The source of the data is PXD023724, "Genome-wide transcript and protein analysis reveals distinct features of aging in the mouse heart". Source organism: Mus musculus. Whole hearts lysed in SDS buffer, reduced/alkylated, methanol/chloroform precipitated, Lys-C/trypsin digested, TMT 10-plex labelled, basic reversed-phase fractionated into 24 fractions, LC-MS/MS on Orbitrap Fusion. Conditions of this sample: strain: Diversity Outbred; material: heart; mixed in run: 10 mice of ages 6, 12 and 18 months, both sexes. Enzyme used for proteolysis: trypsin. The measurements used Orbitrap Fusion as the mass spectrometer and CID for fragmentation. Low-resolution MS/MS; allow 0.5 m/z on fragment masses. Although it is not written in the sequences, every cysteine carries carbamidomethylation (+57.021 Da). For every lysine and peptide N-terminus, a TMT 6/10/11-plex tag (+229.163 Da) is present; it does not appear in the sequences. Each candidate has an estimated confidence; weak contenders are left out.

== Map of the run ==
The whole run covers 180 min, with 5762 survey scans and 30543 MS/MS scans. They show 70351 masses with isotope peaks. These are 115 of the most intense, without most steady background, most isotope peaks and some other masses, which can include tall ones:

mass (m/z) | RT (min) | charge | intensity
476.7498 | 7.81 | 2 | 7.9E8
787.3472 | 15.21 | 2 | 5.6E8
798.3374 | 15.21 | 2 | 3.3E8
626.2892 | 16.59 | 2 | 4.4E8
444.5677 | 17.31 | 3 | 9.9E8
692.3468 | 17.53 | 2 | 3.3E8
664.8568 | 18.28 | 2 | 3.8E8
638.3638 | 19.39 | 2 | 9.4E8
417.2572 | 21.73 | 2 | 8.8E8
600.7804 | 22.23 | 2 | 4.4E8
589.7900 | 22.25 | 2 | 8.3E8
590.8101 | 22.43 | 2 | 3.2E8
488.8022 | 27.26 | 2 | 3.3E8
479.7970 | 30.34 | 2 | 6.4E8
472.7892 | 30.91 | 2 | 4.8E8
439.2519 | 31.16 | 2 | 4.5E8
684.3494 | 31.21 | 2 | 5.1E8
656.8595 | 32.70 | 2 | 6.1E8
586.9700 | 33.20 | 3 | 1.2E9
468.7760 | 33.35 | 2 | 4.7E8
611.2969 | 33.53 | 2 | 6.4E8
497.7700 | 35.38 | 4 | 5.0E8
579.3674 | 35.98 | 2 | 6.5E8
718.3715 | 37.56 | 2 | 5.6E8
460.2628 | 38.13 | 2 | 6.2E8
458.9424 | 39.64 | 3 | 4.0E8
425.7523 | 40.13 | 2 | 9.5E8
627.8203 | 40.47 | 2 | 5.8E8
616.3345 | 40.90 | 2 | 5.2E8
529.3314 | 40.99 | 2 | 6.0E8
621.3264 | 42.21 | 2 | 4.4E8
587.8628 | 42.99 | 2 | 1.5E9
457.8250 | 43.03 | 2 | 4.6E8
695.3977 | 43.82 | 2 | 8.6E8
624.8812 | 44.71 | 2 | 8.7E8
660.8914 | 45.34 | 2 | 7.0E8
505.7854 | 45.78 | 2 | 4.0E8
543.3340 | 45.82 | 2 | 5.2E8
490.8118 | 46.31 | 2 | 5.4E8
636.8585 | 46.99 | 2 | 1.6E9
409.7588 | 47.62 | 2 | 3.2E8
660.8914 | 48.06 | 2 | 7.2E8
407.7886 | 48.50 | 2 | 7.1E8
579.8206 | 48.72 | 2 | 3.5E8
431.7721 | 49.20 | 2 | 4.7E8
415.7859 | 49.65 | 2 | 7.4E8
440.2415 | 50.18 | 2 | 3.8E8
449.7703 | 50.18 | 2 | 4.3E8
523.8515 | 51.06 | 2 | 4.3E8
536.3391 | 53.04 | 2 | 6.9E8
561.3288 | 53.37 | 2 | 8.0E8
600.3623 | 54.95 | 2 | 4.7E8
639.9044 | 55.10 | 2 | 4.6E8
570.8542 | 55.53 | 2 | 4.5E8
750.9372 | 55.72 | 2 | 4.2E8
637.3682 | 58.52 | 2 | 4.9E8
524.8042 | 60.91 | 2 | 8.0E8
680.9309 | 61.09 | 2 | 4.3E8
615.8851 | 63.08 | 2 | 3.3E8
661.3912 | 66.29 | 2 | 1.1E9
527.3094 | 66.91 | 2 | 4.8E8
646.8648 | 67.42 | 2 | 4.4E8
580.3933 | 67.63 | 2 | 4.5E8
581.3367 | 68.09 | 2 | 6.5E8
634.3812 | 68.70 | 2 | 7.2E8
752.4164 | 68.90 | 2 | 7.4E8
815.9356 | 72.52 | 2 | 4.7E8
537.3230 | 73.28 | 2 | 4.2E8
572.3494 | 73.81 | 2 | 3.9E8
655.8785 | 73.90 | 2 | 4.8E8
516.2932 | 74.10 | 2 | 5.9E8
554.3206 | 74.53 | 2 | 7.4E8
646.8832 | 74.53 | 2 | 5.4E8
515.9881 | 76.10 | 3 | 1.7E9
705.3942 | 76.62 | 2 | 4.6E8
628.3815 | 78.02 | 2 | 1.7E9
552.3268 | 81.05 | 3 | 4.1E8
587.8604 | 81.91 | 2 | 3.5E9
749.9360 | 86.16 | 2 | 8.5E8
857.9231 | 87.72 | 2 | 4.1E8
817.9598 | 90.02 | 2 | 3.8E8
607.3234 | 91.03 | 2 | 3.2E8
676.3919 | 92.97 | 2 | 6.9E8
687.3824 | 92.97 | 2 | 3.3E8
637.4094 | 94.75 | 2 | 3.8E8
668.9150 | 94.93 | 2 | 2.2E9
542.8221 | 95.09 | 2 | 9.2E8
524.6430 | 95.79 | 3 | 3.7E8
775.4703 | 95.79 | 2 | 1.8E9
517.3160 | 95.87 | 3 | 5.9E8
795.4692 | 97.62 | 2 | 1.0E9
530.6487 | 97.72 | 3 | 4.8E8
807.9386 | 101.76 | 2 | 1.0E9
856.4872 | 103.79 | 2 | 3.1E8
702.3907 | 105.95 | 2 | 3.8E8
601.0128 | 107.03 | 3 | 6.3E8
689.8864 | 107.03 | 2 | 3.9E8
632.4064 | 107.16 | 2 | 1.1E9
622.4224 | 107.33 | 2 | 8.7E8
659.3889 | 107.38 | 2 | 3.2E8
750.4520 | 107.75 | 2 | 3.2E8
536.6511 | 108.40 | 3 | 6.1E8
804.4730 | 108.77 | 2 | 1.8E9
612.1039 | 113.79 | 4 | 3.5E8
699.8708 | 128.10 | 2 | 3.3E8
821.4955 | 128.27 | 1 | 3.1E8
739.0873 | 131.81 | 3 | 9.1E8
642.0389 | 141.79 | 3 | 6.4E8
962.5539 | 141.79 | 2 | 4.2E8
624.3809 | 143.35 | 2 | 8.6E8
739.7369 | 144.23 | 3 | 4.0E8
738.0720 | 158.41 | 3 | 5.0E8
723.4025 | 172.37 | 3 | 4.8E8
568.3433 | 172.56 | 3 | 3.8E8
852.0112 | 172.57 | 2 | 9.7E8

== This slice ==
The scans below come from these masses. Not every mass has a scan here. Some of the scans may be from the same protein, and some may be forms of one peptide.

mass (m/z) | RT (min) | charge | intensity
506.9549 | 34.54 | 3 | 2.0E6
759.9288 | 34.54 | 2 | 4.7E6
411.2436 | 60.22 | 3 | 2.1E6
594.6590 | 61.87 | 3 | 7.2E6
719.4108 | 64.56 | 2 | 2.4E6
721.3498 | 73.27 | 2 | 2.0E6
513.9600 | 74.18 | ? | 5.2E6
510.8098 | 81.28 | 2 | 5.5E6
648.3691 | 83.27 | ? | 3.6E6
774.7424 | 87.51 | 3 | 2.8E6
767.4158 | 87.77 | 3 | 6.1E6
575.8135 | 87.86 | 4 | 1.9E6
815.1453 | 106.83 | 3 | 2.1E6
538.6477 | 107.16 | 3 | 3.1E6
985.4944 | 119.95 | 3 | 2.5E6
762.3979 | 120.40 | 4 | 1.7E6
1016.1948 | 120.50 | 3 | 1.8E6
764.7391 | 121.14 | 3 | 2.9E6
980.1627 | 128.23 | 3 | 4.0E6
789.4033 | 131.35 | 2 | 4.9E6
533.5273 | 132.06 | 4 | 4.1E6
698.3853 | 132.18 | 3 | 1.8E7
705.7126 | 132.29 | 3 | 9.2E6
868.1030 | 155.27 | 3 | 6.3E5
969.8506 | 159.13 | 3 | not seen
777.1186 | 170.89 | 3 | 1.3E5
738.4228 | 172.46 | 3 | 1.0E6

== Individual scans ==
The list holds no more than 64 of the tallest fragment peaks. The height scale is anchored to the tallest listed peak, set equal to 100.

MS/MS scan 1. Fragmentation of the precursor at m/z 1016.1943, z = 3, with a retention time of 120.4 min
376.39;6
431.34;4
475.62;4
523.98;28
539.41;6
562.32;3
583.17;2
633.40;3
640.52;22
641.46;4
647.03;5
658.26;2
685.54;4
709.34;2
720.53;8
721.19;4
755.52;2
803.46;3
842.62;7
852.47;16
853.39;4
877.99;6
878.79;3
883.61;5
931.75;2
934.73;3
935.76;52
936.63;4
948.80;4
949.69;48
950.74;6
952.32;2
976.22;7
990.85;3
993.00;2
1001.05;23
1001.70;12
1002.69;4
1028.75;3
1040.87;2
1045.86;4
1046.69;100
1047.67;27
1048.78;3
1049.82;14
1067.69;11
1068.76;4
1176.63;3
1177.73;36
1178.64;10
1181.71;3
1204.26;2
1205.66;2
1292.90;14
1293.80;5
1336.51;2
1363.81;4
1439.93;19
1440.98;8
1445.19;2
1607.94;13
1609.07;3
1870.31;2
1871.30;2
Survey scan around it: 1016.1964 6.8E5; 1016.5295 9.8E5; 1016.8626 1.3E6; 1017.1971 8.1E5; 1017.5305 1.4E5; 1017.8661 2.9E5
Best candidate: VRAEPTPSPQFPFADMPPPDTYK (99%)
Protein: Titin (Ttn, A2ASS6)
Assignments: 376.39: y1 | 539.41: y2 | 640.52: y3 | 755.52: y4 | 852.47: y5 | 949.69: y6 | 475.62: y6 2+ | 1046.69: y7 | 523.98: y7 2+ | 1177.73: y8 | 1363.81: y10 | 1607.94: y12 | 990.85: y15 2+ | 1181.71: y19 2+ | 685.54: b4 | 883.61: b6 | 1067.69: b8 | 1439.93: b11 | 720.53: b11 2+ | 842.62: b13 2+ | 935.76: b15 2+ | 1001.05: b16 2+ | 1049.82: b17 2+ | 1028.75: y7-H2O | 1292.90: b10 or y9 | 641.46: y3 iso1 | 853.39: y5 iso1 | 950.74: y6 iso1 | 1047.67: y7 iso1 | 1068.76: b8 iso1 | 1178.64: y8 iso1 | 1440.98: b11 iso1 | 1609.07: y12 iso1

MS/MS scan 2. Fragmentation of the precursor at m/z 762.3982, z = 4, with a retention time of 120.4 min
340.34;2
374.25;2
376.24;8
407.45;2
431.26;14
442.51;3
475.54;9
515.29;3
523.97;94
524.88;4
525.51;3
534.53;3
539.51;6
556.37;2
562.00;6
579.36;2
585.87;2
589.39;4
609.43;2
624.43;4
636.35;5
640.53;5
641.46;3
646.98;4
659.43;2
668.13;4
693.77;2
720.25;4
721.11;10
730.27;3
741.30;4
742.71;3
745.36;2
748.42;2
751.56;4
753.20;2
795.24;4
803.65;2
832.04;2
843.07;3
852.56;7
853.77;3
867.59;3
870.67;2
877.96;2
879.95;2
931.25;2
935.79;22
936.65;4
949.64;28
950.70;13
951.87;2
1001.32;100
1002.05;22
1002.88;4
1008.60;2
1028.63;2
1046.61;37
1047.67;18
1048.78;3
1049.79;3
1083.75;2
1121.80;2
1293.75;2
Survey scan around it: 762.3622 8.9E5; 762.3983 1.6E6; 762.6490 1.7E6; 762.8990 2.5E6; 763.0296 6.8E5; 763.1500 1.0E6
The same neutral mass as scan 1, in a different charge state and at about the same time. Recurring here: that scan's b16 2+, y1, y3, y5, y6, y6 2+, y7 and y7 2+.
Best candidate: VRAEPTPSPQFPFADMPPPDTYK (99%)
Protein: Titin (Ttn, A2ASS6)
Assignments: 376.24: y1 | 640.53: y3 | 852.56: y5 | 949.64: y6 | 475.54: y6 2+ | 1046.61: y7 | 523.97: y7 2+ | 442.51: b6 2+ | 534.53: b8 2+ | 935.79: b15 2+ | 1001.32: b16 2+ | 1028.63: y7-H2O | 950.70: y6 iso1 | 1047.67: y7 iso1

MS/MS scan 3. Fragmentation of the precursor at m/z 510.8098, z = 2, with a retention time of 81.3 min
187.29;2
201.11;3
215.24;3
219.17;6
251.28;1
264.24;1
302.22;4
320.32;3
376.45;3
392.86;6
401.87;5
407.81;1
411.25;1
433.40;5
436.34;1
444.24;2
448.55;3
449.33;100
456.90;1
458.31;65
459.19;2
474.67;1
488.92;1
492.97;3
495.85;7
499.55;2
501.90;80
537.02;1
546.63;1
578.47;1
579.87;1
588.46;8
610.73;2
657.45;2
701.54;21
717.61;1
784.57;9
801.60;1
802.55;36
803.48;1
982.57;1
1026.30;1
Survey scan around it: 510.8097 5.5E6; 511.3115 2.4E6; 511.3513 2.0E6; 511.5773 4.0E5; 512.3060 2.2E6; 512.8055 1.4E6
Best candidate: SSAILTLS (98%)
Protein: a variant or close relative of Titin (Ttn, A2ASS6)
Assignments: 219.17: y2 | 320.32: y3 | 433.40: y4 | 588.46: b4 | 701.54: b5 | 802.55: b6 | 201.11: y2-H2O | 302.22: y3-H2O | 784.57: b6-H2O | 376.45: a2 | 501.90: prec-H2O 2+ | 803.48: b6 iso1

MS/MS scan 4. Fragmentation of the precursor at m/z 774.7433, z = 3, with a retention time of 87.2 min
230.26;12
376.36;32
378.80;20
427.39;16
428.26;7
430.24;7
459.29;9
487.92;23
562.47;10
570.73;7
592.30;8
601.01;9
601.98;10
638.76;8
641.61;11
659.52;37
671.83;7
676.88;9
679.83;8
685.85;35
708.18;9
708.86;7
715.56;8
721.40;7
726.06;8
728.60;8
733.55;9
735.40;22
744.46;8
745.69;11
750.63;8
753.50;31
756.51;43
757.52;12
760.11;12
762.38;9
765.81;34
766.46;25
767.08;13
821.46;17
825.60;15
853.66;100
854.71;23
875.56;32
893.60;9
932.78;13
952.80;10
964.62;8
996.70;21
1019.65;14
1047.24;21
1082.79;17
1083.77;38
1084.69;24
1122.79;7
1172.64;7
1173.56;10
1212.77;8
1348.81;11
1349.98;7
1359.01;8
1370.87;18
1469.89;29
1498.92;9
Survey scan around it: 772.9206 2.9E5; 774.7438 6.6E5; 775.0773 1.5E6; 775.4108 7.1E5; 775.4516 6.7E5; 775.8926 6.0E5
Best candidate: TQTTTMATGPEVPPPWK plus a sodium ion in place of a proton (+21.982 Da), site not determined (90%)
Protein: Titin (Ttn, A2ASS6)
Assignments: 376.36: y1 | 562.47: y2 | 659.52: y3 | 756.51: y4 | 378.80: y4 2+ | 853.66: y5 | 427.39: y5 2+ | 952.80: y6 | 601.01: y8 2+ | 679.83: y10 2+ | 715.56: y11 2+ | 932.78: y15 2+ | 996.70: y16 2+ | 459.29: b2 | 230.26: b2 2+ | 762.38: b5 | 893.60: b6 | 964.62: b7 | 1122.79: b9 | 1370.87: b11 | 685.85: b11 2+ | 1469.89: b12 | 735.40: b12 2+ | 641.61: y3-H2O | 744.46: b5-H2O | 875.56: b6-H2O | 757.52: y4 iso1 | 854.71: y5 iso1

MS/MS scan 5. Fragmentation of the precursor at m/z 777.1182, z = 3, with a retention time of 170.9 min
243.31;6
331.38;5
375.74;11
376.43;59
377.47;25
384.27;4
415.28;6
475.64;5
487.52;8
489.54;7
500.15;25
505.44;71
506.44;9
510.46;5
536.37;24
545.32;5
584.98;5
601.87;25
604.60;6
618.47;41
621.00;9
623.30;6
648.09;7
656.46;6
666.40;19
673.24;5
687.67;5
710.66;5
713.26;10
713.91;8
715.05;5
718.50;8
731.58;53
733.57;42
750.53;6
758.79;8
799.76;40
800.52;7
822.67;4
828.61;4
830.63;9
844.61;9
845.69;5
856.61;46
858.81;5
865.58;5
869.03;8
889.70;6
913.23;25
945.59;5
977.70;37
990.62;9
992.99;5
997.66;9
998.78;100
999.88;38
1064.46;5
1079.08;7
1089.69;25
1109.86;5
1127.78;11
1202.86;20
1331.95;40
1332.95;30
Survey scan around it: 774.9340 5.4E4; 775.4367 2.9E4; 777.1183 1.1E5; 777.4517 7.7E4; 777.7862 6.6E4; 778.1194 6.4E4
Best candidate: ENMATLTVLEPAVIIEK (99%)
Protein: Titin (Ttn, A2ASS6)
Assignments: 376.43: y1 | 505.44: y2 | 618.47: y3 | 731.58: y4 | 830.63: y5 | 998.78: y7 | 500.15: y7 2+ | 1127.78: y8 | 621.00: y9 2+ | 889.70: b6 | 990.62: b7 | 1089.69: b8 | 545.32: b8 2+ | 1202.86: b9 | 601.87: b9 2+ | 1331.95: b10 | 666.40: b10 2+ | 750.53: b12 2+ | 799.76: b13 2+ | 856.61: b14 2+ | 913.23: b15 2+ | 977.70: b16 2+ | 1109.86: y8-H2O | 536.37: b8-H2O 2+ | 331.38: a1 | 506.44: y2 iso1 | 999.88: y7 iso1 | 1332.95: b10 iso1

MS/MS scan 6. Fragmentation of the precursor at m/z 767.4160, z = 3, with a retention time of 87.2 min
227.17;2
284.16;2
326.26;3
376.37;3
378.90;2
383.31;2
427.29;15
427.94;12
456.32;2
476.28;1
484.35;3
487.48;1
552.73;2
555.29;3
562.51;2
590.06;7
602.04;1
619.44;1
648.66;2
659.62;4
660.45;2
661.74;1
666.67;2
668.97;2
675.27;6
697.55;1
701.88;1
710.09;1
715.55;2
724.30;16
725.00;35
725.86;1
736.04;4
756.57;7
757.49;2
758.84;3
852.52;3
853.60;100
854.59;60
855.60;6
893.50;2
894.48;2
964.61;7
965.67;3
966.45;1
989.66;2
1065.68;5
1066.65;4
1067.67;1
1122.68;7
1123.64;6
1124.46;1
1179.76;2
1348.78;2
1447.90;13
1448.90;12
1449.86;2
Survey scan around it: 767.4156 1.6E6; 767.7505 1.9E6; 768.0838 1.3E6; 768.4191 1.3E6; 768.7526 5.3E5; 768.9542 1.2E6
Against scan 4, the neutral mass is about 21.98 Da lighter. Shared peaks include that scan's b7, b9, y1, y3, y4, y4 2+, y5 and y5 2+. Moved by the same mass, divided by the ion's charge: scan 4's b11 to 1348.78, b12 to 1447.90, b12 2+ to 724.30, y8 2+ to 590.06.
Best candidate: TQTTTMATGPEVPPPWK (99%)
Protein: Titin (Ttn, A2ASS6)
Assignments: 376.37: y1 | 659.62: y3 | 756.57: y4 | 378.90: y4 2+ | 853.60: y5 | 427.29: y5 2+ | 590.06: y8 2+ | 893.50: b6 | 964.61: b7 | 1065.68: b8 | 1122.68: b9 | 1348.78: b11 | 1447.90: b12 | 724.30: b12 2+ | 660.45: y3 iso1 | 757.49: y4 iso1 | 854.59: y5 iso1 | 965.67: b7 iso1 | 1066.65: b8 iso1 | 1123.64: b9 iso1 | 1448.90: b12 iso1

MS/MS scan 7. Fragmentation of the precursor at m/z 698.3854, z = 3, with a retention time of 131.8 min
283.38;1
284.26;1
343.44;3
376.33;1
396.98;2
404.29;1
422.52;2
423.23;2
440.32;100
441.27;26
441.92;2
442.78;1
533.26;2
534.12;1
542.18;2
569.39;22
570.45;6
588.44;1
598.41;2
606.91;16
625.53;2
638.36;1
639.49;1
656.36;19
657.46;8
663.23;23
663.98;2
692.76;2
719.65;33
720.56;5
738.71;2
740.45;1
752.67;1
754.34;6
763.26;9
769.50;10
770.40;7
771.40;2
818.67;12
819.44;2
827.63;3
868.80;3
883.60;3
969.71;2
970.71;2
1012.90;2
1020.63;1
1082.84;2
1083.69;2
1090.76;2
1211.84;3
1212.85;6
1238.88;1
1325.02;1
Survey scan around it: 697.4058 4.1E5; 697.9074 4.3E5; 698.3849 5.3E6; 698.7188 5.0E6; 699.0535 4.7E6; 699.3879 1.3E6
Best candidate: LPNANETLELLSEPPAR (99%)
Protein: Titin (Ttn, A2ASS6)
Assignments: 440.32: y4 | 569.39: y5 | 656.36: y6 | 769.50: y7 | 441.92: y8 2+ | 625.53: b4 | 868.80: b6 | 969.71: b7 | 1082.84: b8 | 542.18: b8 2+ | 1211.84: b9 | 663.23: b10 2+ | 719.65: b11 2+ | 763.26: b12 2+ | 818.67: b13-H2O 2+ or y15-H2O 2+ | 441.27: y4 iso1 | 570.45: y5 iso1 | 657.46: y6 iso1

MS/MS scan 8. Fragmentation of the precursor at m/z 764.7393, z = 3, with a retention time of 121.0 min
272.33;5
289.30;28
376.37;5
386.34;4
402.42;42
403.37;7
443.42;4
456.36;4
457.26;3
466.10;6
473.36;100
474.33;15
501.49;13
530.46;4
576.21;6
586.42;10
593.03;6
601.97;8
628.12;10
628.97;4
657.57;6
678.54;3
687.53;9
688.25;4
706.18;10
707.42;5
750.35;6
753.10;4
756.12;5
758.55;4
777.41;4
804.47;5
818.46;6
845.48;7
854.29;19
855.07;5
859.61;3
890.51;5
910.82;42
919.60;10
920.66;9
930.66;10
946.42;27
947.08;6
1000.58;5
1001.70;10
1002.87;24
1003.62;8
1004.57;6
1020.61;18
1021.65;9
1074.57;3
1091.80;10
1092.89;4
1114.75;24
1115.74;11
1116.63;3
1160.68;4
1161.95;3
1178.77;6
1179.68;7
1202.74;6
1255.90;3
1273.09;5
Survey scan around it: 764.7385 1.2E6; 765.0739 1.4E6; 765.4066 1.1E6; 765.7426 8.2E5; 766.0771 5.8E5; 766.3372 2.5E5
Best candidate: AAASLDTAALSATDM[Oxidation]ALALNR (99%)
Protein: Ryanodine receptor 2 (Ryr2, E9Q401)
Assignments: 289.30: y2 | 402.42: y3 | 473.36: y4 | 586.42: y5 | 657.57: y6 | 804.47: y7 | 919.60: y8 | 1020.61: y9 | 1091.80: y10 | 1178.77: y11 | 443.42: b3 | 530.46: b4 | 758.55: b6 | 859.61: b7 | 930.66: b8 | 1001.70: b9 | 501.49: b9 2+ | 1114.75: b10 | 687.53: b13 2+ | 854.29: b16 2+ | 910.82: b17 2+ | 946.42: b18 2+ | 1002.87: b19 2+ | 272.33: y2-NH3 | 456.36: y4-NH3 | 1003.62: y9-NH3 | 1160.68: y11-H2O | 628.12: b12-H2O 2+ | 678.54: b13-H2O 2+ | 403.37: y3 iso1 | 474.33: y4 iso1 | 1004.57: y9-NH3 iso1 | 1021.65: y9 iso1 | 1092.89: y10 iso1 | 1115.74: b10 iso1

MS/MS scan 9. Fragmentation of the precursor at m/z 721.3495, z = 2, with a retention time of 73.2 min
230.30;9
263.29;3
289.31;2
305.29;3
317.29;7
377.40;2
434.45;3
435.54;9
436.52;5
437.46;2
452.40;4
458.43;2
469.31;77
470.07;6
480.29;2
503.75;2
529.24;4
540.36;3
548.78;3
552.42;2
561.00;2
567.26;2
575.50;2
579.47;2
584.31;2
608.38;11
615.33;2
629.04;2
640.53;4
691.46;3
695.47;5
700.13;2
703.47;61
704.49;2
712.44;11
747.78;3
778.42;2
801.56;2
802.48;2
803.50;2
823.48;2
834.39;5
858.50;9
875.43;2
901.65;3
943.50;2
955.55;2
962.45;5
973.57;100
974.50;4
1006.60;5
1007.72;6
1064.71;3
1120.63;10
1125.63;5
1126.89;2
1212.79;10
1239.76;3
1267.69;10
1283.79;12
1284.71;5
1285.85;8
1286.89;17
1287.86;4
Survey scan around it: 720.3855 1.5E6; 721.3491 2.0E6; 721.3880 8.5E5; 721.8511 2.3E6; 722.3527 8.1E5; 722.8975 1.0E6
Best candidate: SYQSYDFFR (99%)
Protein: 6-phosphofructo-2-kinase/fructose-2,6-bisphosphatase 2 (Q8CDS6)
Assignments: 469.31: y3 | 834.39: y6 | 962.45: y7 | 1125.63: y8 | 317.29: b1 | 480.29: b2 | 608.38: b3 | 695.47: b4 | 858.50: b5 | 973.57: b6 | 1120.63: b7 | 1267.69: b8 | 305.29: y2-NH3 | 567.26: y4-NH3 | 955.55: b6-H2O | 289.31: a1 | 1239.76: a8 | 712.44: prec-H2O 2+ | 974.50: b6 iso1

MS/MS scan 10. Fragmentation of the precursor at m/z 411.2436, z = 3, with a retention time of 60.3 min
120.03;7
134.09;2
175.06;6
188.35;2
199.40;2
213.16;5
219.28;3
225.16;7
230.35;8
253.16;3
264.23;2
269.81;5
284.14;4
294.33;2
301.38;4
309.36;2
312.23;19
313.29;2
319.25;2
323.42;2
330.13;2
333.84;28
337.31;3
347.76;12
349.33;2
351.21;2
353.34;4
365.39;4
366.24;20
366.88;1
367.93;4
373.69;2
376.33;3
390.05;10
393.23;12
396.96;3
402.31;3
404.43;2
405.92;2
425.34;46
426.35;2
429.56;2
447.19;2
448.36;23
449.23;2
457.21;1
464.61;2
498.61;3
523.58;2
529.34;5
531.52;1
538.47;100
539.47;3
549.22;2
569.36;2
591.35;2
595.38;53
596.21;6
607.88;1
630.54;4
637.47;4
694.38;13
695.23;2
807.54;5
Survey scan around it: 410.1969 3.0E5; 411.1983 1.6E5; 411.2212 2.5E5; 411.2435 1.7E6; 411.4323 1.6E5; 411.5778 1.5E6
Best candidate: AM[Oxidation]FVLLHR (99%)
Protein: Ryanodine receptor 2 (Ryr2, E9Q401)
Assignments: 312.23: y2 | 425.34: y3 | 538.47: y4 | 269.81: y4 2+ | 637.47: y5 | 393.23: y6 2+ | 301.38: b1 | 448.36: b2 | 595.38: b3 | 694.38: b4 | 347.76: b4 2+ | 807.54: b5 | 529.34: b7 2+ | 426.35: y3 iso1 | 449.23: b2 iso1 | 539.47: y4 iso1 | 596.21: b3 iso1 | 695.23: b4 iso1

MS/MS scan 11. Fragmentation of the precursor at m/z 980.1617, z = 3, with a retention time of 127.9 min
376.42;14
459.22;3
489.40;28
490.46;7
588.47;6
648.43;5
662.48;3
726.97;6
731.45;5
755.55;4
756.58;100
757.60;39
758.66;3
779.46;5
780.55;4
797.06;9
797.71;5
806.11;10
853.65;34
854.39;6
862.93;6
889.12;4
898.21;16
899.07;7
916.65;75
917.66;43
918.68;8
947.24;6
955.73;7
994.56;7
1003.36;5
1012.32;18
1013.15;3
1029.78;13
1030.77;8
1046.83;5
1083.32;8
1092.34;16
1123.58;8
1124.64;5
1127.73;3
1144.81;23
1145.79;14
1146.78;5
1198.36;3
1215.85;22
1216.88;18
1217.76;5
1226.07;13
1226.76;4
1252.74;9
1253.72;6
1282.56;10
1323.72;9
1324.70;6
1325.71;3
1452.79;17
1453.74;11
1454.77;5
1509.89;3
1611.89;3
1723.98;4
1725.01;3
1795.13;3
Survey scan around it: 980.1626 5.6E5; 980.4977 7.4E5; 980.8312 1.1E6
Best candidate: TSTEMSQEEAEGTLADLCPAVLK (99%)
Protein: Titin (Ttn, A2ASS6)
Assignments: 376.42: y1 | 489.40: y2 | 588.47: y3 | 756.58: y5 | 916.65: y6 | 1029.78: y7 | 1144.81: y8 | 1215.85: y9 | 648.43: b4 | 779.46: b5 | 994.56: b7 | 1123.58: b8 | 1252.74: b9 | 1323.72: b10 | 1452.79: b11 | 726.97: b11 2+ | 1509.89: b12 | 755.55: b12 2+ | 806.11: b13 2+ | 1723.98: b14 | 898.21: b15 2+ | 955.73: b16 2+ | 1012.32: b17 2+ | 1092.34: b18 2+ | 1282.56: b22 2+ | 1127.73: y8-NH3 | 797.06: b13-H2O 2+ | 853.65: b14-H2O 2+ | 889.12: b15-H2O 2+ | 1083.32: b18-H2O 2+ | 490.46: y2 iso1 | 757.60: y5 iso1 | 917.66: y6 iso1 | 1030.77: y7 iso1 | 1124.64: b8 iso1 | 1145.79: y8 iso1 | 1216.88: y9 iso1 | 1253.72: b9 iso1 | 1324.70: b10 iso1 | 1453.74: b11 iso1 | 1725.01: b14 iso1

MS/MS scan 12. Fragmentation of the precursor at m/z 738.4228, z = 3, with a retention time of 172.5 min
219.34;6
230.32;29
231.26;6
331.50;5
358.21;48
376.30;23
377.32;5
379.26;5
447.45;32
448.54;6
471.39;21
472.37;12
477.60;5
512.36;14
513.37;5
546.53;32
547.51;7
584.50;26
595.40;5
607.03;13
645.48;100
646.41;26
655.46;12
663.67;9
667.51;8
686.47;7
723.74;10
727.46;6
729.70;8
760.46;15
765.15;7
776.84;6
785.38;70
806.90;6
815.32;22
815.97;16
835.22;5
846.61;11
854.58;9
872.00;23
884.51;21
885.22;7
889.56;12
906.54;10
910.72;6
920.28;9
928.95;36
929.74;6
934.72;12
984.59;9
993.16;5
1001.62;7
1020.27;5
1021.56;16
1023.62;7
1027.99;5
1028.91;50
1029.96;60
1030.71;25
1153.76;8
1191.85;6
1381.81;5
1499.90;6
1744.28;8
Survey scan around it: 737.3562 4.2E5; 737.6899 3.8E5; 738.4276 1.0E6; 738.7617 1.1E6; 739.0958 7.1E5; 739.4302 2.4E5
Best candidate: no peptide assigned

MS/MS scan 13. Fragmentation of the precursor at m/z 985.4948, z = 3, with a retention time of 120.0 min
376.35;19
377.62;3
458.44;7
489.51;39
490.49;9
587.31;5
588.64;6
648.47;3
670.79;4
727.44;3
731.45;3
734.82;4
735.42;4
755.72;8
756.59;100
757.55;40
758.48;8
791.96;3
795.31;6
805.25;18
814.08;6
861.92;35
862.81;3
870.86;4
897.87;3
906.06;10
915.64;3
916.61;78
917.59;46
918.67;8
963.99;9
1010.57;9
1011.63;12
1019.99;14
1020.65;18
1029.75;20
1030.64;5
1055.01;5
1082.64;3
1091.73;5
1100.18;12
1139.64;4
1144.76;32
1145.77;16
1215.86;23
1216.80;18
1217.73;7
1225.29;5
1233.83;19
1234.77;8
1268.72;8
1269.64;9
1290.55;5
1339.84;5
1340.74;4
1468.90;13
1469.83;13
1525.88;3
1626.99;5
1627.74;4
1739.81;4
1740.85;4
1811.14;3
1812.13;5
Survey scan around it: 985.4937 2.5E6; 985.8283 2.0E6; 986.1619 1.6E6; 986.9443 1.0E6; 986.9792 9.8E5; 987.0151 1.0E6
Compared with scan 11, the neutral mass is about 16.00 Da heavier. Recurring here: that scan's y1, y2, y3, y5, y6, y7, y8 and y9. Shifted by that mass, divided by the ion's charge: scan 11's b7 to 1010.57, b8 to 1139.64, b9 to 1268.72, b12 to 1525.88, b13 2+ to 814.08.
Best candidate: TSTEM[Oxidation]SQEEAEGTLADLCPAVLK (99%)
Protein: Titin (Ttn, A2ASS6)
Assignments: 376.35: y1 | 489.51: y2 | 588.64: y3 | 756.59: y5 | 916.61: y6 | 1029.75: y7 | 1144.76: y8 | 1215.86: y9 | 648.47: b4 | 1010.57: b7 | 1139.64: b8 | 1268.72: b9 | 1525.88: b12 | 814.08: b13 2+ | 1739.81: b14 | 906.06: b15 2+ | 1019.99: b17 2+ | 1100.18: b18 2+ | 1233.83: b21 2+ | 1469.83: y12-NH3 | 1468.90: y12-H2O or b11 | 490.49: y2 iso1 | 757.55: y5 iso1 | 917.59: y6 iso1 | 1030.64: y7 iso1 | 1145.77: y8 iso1 | 1216.80: y9 iso1 | 1740.85: b14 iso1

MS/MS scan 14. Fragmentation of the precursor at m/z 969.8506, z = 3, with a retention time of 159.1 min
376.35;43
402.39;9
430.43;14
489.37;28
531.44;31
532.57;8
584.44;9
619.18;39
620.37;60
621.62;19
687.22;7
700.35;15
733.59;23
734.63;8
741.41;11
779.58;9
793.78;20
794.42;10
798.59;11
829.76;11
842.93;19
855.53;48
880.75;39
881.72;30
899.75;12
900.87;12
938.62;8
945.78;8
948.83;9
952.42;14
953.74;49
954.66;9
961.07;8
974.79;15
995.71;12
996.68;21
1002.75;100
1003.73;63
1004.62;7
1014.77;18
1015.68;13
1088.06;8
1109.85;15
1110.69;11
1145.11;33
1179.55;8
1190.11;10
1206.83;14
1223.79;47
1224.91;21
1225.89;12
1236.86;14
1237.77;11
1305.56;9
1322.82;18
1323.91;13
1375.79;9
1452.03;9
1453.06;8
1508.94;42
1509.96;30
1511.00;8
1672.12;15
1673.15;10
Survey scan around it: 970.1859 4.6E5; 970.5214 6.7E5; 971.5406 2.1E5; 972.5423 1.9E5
Best candidate: SITPLGGFPHYGEVNNDFIMLK (99%)
Protein: Large ribosomal subunit protein uL3-like (Rpl3l, E9PWZ3)
Assignments: 376.35: y1 | 489.37: y2 | 620.37: y3 | 733.59: y4 | 880.75: y5 | 995.71: y6 | 1109.85: y7 | 1223.79: y8 | 1322.82: y9 | 1452.03: y10 | 1508.94: y11 | 1672.12: y12 | 953.74: y14 2+ | 430.43: b2 | 531.44: b3 | 741.41: b5 | 798.59: b6 | 855.53: b7 | 1002.75: b8 | 1236.86: b10 | 619.18: b10 2+ | 700.35: b11 2+ | 793.78: b13 2+ | 842.93: b14 2+ | 1014.77: b17 2+ | 1088.06: b18 2+ | 1206.83: y8-NH3 | 402.39: a2 | 532.57: b3 iso1 | 734.63: y4 iso1 | 1003.73: b8 iso1 | 1110.69: y7 iso1 | 1224.91: y8 iso1 | 1237.77: b10 iso1 | 1323.91: y9 iso1 | 1453.06: y10 iso1 | 1509.96: y11 iso1 | 1673.15: y12 iso1

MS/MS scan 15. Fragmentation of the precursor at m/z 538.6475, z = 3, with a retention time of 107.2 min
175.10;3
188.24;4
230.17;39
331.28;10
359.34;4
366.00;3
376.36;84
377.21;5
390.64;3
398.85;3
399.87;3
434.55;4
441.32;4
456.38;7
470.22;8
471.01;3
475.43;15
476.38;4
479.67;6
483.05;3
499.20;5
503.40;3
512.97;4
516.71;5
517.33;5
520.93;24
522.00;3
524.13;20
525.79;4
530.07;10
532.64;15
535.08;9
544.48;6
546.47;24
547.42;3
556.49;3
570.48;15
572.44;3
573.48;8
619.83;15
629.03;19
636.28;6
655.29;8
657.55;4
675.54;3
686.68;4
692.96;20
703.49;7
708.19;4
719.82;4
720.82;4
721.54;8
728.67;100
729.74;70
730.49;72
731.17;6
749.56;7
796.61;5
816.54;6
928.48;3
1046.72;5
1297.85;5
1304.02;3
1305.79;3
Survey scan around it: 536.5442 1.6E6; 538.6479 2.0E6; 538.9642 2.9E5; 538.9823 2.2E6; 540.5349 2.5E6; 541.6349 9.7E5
Best candidate: TIQMLTEAVK plus a sodium ion in place of a proton (+21.982 Da), site not determined (90%)
Protein: Ryanodine receptor 2 (Ryr2, E9Q401)
Assignments: 376.36: y1 | 475.43: y2 | 546.47: y3 | 456.38: y6 2+ | 331.28: b1 | 572.44: b3 | 703.49: b4 | 816.54: b5 | 535.08: b7 2+ | 570.48: b8 2+ | 619.83: b9 2+ | 359.34: y1-NH3 | 544.48: a3 | 532.64: prec-H2O 3+ | 377.21: y1 iso1 | 476.38: y2 iso1 | 547.42: y3 iso1

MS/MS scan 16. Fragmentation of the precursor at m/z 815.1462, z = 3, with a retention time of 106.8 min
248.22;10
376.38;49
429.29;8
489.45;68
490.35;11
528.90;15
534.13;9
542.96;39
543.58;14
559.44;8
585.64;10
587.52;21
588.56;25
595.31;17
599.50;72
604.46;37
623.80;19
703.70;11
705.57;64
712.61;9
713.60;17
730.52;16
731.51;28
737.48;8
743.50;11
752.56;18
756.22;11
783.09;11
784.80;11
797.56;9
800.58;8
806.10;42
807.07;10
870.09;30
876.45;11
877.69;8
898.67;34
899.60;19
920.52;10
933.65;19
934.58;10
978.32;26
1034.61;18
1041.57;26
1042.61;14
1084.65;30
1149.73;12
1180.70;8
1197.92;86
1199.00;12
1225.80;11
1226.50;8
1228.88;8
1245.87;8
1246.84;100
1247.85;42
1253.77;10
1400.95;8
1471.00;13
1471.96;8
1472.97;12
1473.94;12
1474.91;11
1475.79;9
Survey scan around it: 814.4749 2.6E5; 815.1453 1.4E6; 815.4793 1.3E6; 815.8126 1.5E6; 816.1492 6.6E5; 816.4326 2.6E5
Best candidate: KPLESALPSEDLTDLK (99%)
Protein: Ryanodine receptor 2 (Ryr2, E9Q401)
Assignments: 376.38: y1 | 489.45: y2 | 604.46: y3 | 705.57: y4 | 933.65: y6 | 1149.73: y8 | 1246.84: y9 | 623.80: y9 2+ | 587.52: b1 | 797.56: b3 | 1084.65: b6 | 542.96: b6 2+ | 1197.92: b7 | 599.50: b7 2+ | 756.22: b10 2+ | 870.09: b12 2+ | 978.32: b14 2+ | 1034.61: b15 2+ | 800.58: y5-H2O | 1228.88: y9-H2O | 1180.70: b7-NH3 | 559.44: a1 | 898.67: a4 | 490.35: y2 iso1 | 934.58: y6 iso1 | 1199.00: b7 iso1 | 1247.85: y9 iso1

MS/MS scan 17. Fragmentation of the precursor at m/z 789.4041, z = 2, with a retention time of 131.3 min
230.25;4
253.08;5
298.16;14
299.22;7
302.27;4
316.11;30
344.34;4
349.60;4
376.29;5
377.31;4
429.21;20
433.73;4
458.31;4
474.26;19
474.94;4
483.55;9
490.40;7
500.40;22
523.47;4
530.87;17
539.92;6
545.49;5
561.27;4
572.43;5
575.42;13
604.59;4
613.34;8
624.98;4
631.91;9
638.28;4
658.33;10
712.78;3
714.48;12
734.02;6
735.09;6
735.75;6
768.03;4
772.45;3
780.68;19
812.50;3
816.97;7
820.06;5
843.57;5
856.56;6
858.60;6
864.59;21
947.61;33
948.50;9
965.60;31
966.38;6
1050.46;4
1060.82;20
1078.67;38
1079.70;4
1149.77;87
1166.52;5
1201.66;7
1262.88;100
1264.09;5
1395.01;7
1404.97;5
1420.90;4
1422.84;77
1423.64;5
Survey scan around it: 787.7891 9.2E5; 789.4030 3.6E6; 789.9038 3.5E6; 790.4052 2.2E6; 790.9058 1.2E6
Best candidate: FLNMETIALCH (99%)
Protein: Calcineurin B homologous protein 3 (Tesc, Q9JKL5)
Assignments: 316.11: y2 | 429.21: y3 | 500.40: y4 | 613.34: y5 | 714.48: y6 | 843.57: y7 | 1201.66: y10 | 377.31: b1 | 490.40: b2 | 604.59: b3 | 864.59: b5 | 965.60: b6 | 1078.67: b7 | 1149.77: b8 | 1262.88: b9 | 1422.84: b10 | 298.16: y2-H2O | 947.61: b6-H2O | 1060.82: b7-H2O | 780.68: prec-H2O 2+ | 948.50: b6-H2O iso1 | 1079.70: b7 iso1

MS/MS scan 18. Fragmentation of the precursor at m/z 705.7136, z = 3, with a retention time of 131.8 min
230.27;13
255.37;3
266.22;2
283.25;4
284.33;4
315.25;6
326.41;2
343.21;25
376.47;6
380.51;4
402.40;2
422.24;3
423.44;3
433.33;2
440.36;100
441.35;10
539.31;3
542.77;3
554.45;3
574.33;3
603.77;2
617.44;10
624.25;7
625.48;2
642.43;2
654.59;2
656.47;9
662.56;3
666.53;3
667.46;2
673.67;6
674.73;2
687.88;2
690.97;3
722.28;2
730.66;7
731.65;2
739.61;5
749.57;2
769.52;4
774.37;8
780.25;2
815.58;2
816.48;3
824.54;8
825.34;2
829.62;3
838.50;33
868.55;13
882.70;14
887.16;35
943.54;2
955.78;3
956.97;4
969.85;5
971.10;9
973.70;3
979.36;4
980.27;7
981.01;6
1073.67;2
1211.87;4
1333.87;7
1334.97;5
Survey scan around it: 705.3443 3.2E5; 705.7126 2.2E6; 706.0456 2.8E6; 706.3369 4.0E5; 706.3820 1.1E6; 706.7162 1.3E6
Compared with scan 7, this peptide measures about 21.98 Da heavier. The peaks in common include that scan's b6, y6 and y7. Moved by the same mass, divided by the ion's charge: scan 7's b11 2+ to 730.66, b12 2+ to 774.37.
Best candidate: LPNANETLELLSEPPAR with a sodium ion in place of a proton (+21.982 Da) (unlocalised) (90%)
Protein: Titin (Ttn, A2ASS6)
Assignments: 656.47: y6 | 769.52: y7 | 882.70: y8 | 554.45: b3 | 739.61: b5 | 868.55: b6 | 617.44: b9 2+ | 730.66: b11 2+ | 774.37: b12 2+ | 971.10: b16 2+ | 315.25: a1 | 343.21: y3 or b1 | 440.36: y4 or b2 | 838.50: y15 2+ or b13 2+ | 887.16: y16 2+ or b14 2+

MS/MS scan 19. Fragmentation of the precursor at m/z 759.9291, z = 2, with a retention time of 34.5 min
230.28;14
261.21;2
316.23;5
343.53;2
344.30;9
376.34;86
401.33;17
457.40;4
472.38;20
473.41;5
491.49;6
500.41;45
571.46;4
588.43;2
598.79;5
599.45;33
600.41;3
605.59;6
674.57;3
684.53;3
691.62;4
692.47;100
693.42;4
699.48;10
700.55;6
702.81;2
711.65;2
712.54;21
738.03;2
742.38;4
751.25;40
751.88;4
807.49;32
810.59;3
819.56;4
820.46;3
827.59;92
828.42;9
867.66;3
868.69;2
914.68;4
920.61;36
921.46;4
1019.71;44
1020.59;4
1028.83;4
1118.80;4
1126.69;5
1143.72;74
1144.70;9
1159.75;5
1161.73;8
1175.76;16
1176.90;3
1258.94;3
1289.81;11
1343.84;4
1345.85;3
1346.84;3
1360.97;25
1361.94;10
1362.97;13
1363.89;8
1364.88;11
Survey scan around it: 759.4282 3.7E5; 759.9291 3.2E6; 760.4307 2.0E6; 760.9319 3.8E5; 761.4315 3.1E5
Best candidate: NGVVLDSNDK (99%)
Protein: Titin (Ttn, A2ASS6)
Assignments: 376.34: y1 | 491.49: y2 | 692.47: y4 | 807.49: y5 | 920.61: y6 | 1019.71: y7 | 1118.80: y8 | 1175.76: y9 | 344.30: b1 | 401.33: b2 | 500.41: b3 | 599.45: b4 | 712.54: b5 | 827.59: b6 | 914.68: b7 | 1143.72: b9 | 810.59: b6-NH3 | 1126.69: b9-NH3 | 316.23: a1 | 472.38: a3 | 571.46: a4 | 684.53: a5 | 751.25: prec-H2O 2+ | 600.41: b4 iso1 | 693.42: y4 iso1 | 828.42: b6 iso1 | 921.46: y6 iso1 | 1020.59: y7 iso1 | 1144.70: b9 iso1 | 1176.90: y9 iso1

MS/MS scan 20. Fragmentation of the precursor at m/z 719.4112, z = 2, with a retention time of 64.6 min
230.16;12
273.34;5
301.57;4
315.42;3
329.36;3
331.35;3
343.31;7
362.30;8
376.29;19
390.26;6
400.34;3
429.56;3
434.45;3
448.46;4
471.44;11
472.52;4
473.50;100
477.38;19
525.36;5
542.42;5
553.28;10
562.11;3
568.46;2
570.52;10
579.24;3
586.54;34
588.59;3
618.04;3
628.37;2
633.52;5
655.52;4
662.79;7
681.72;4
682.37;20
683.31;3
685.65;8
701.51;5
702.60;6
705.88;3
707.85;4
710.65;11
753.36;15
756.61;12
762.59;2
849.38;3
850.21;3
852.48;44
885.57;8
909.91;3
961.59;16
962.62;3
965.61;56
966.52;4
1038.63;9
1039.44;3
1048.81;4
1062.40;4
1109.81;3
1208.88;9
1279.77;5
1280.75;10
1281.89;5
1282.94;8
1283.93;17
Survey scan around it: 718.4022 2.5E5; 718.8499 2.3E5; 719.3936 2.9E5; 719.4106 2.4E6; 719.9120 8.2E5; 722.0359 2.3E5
Best candidate: CYEAVLPK (99%)
Protein: Ryanodine receptor 2 (Ryr2, E9Q401)
Assignments: 376.29: y1 | 473.50: y2 | 586.54: y3 | 685.65: y4 | 343.31: y4 2+ | 756.61: y5 | 885.57: y6 | 1048.81: y7 | 390.26: b1 | 553.28: b2 | 682.37: b3 | 753.36: b4 | 852.48: b5 | 965.61: b6 | 568.46: y3-H2O | 362.30: a1 | 525.36: a2 | 710.65: prec-H2O 2+ | 683.31: b3 iso1 | 966.52: b6 iso1

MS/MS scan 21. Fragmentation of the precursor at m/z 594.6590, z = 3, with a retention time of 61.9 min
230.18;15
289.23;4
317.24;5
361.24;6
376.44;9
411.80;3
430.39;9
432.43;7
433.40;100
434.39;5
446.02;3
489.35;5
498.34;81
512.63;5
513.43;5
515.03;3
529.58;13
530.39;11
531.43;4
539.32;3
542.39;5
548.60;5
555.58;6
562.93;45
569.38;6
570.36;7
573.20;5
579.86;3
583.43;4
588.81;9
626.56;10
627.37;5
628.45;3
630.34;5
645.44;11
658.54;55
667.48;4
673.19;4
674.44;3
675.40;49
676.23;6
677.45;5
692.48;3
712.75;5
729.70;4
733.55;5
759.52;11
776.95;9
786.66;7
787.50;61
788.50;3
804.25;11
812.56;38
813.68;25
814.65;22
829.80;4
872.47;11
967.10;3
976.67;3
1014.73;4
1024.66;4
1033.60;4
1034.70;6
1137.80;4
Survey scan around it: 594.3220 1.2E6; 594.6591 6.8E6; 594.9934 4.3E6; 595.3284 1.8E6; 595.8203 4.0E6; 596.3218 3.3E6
Best candidate: unassigned

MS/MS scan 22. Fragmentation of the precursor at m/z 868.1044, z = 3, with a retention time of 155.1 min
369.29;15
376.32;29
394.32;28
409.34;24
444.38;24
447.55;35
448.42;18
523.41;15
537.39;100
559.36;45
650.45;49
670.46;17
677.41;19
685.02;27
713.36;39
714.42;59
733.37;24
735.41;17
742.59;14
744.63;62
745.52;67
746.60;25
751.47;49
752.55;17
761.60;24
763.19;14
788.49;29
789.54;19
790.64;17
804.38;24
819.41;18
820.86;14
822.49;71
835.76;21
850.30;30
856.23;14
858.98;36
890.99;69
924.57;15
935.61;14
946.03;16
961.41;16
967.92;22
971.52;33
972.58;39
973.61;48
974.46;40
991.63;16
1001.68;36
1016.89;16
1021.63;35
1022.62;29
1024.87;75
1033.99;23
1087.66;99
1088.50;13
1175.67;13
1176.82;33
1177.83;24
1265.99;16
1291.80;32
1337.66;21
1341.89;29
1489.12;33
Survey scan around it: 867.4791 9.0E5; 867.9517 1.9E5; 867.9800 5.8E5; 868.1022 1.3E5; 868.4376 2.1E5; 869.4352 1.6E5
Best candidate: ESDNIWISYSENIATLQFSR (99%)
Protein: Titin (Ttn, A2ASS6)
Assignments: 409.34: y3 | 537.39: y4 | 650.45: y5 | 751.47: y6 | 376.32: y6 2+ | 822.49: y7 | 935.61: y8 | 1021.63: y17 2+ | 788.49: b5 | 1087.66: b7 | 1337.66: b9 | 890.99: b13 2+ | 1033.99: b16 2+ | 1024.87: b16-H2O 2+ | 752.55: y6 iso1 | 789.54: b5 iso1 | 1088.50: b7 iso1

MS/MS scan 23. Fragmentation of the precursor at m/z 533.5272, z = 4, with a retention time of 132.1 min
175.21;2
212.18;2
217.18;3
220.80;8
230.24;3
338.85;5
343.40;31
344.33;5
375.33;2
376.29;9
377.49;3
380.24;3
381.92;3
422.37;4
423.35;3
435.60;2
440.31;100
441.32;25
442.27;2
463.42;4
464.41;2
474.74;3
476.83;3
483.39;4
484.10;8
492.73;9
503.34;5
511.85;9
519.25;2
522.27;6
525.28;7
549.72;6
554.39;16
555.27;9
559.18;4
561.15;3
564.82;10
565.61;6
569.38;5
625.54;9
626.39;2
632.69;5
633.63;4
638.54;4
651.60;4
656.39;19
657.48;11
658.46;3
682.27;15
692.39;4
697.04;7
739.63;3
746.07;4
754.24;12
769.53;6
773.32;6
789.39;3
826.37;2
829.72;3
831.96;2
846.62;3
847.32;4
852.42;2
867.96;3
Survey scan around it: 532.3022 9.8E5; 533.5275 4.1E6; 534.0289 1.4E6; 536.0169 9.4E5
Relative to scan 7, the neutral mass is about 37.95 Da heavier. The peaks in common include that scan's y5, y6 and y7. Shifted by that mass, divided by the ion's charge: scan 7's b10 2+ to 682.27.
Best candidate: LPNANETLELLSEPPAR, carrying a calcium ion in place of two protons (+37.947 Da) at an undetermined site (90%)
Protein: Titin (Ttn, A2ASS6)
Assignments: 175.21: y1 | 569.38: y5 | 656.39: y6 | 769.53: y7 | 697.04: y12 2+ | 754.24: y13 2+ | 554.39: b3 | 739.63: b5 | 682.27: b10 2+ | 220.80: y4 2+ or b2 2+ | 343.40: y3 or b1 | 440.31: y4 or b2 | 625.54: b4 or b9 2+

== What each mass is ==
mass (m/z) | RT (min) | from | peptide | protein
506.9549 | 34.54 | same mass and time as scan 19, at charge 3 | NGVVLDSNDK | Ttn
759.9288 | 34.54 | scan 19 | NGVVLDSNDK | Ttn
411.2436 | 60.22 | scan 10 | AM[Oxidation]FVLLHR | Ryr2
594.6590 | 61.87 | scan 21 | unassigned | -
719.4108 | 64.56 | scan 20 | CYEAVLPK | Ryr2
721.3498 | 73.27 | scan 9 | SYQSYDFFR | 6-phosphofructo-2-kinase/fructose-2,6-bisphosphatase 2 (Q8CDS6)
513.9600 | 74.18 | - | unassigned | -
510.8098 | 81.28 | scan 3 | SSAILTLS | a variant or close relative of Ttn
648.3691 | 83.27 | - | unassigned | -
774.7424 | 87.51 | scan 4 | TQTTTMATGPEVPPPWK with a sodium ion in place of a proton (+21.982 Da) (unlocalised) | Ttn
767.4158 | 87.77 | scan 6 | TQTTTMATGPEVPPPWK | Ttn
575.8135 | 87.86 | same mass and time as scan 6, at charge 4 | TQTTTMATGPEVPPPWK | Ttn
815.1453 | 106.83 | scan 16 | KPLESALPSEDLTDLK | Ryr2
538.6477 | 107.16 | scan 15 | TIQMLTEAVK plus a sodium ion in place of a proton (+21.982 Da), site not determined | Ryr2
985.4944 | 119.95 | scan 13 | TSTEM[Oxidation]SQEEAEGTLADLCPAVLK | Ttn
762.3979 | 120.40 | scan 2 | VRAEPTPSPQFPFADMPPPDTYK | Ttn
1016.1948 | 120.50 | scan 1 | VRAEPTPSPQFPFADMPPPDTYK | Ttn
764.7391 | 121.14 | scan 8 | AAASLDTAALSATDM[Oxidation]ALALNR | Ryr2
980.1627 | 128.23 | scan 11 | TSTEMSQEEAEGTLADLCPAVLK | Ttn
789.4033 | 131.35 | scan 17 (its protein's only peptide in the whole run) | FLNMETIALCH | Tesc (rests on one peptide)
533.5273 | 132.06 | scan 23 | LPNANETLELLSEPPAR + a calcium ion in place of two protons (+37.947 Da) (site open) | Ttn
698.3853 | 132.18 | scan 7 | LPNANETLELLSEPPAR | Ttn
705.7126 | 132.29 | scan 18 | LPNANETLELLSEPPAR plus a sodium ion in place of a proton (+21.982 Da), site not determined | Ttn
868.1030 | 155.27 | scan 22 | ESDNIWISYSENIATLQFSR | Ttn
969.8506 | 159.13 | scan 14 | SITPLGGFPHYGEVNNDFIMLK | Rpl3l
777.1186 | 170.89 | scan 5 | ENMATLTVLEPAVIIEK | Ttn
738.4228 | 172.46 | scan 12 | unassigned | -

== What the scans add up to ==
- Scans 1, 2, 3, 4, 5, 6, 7, 11, 13, 18, 19, 22 and 23: 8 peptides of Titin (Ttn, A2ASS6) or of its close relatives.
- Scans 8, 10, 15, 16 and 20: 5 peptides of Ryanodine receptor 2 (Ryr2, E9Q401). These scans cover residues 822-829, 1792-1801, 2082-2089, 2497-2517 and 4351-4366 of its 4966 residues.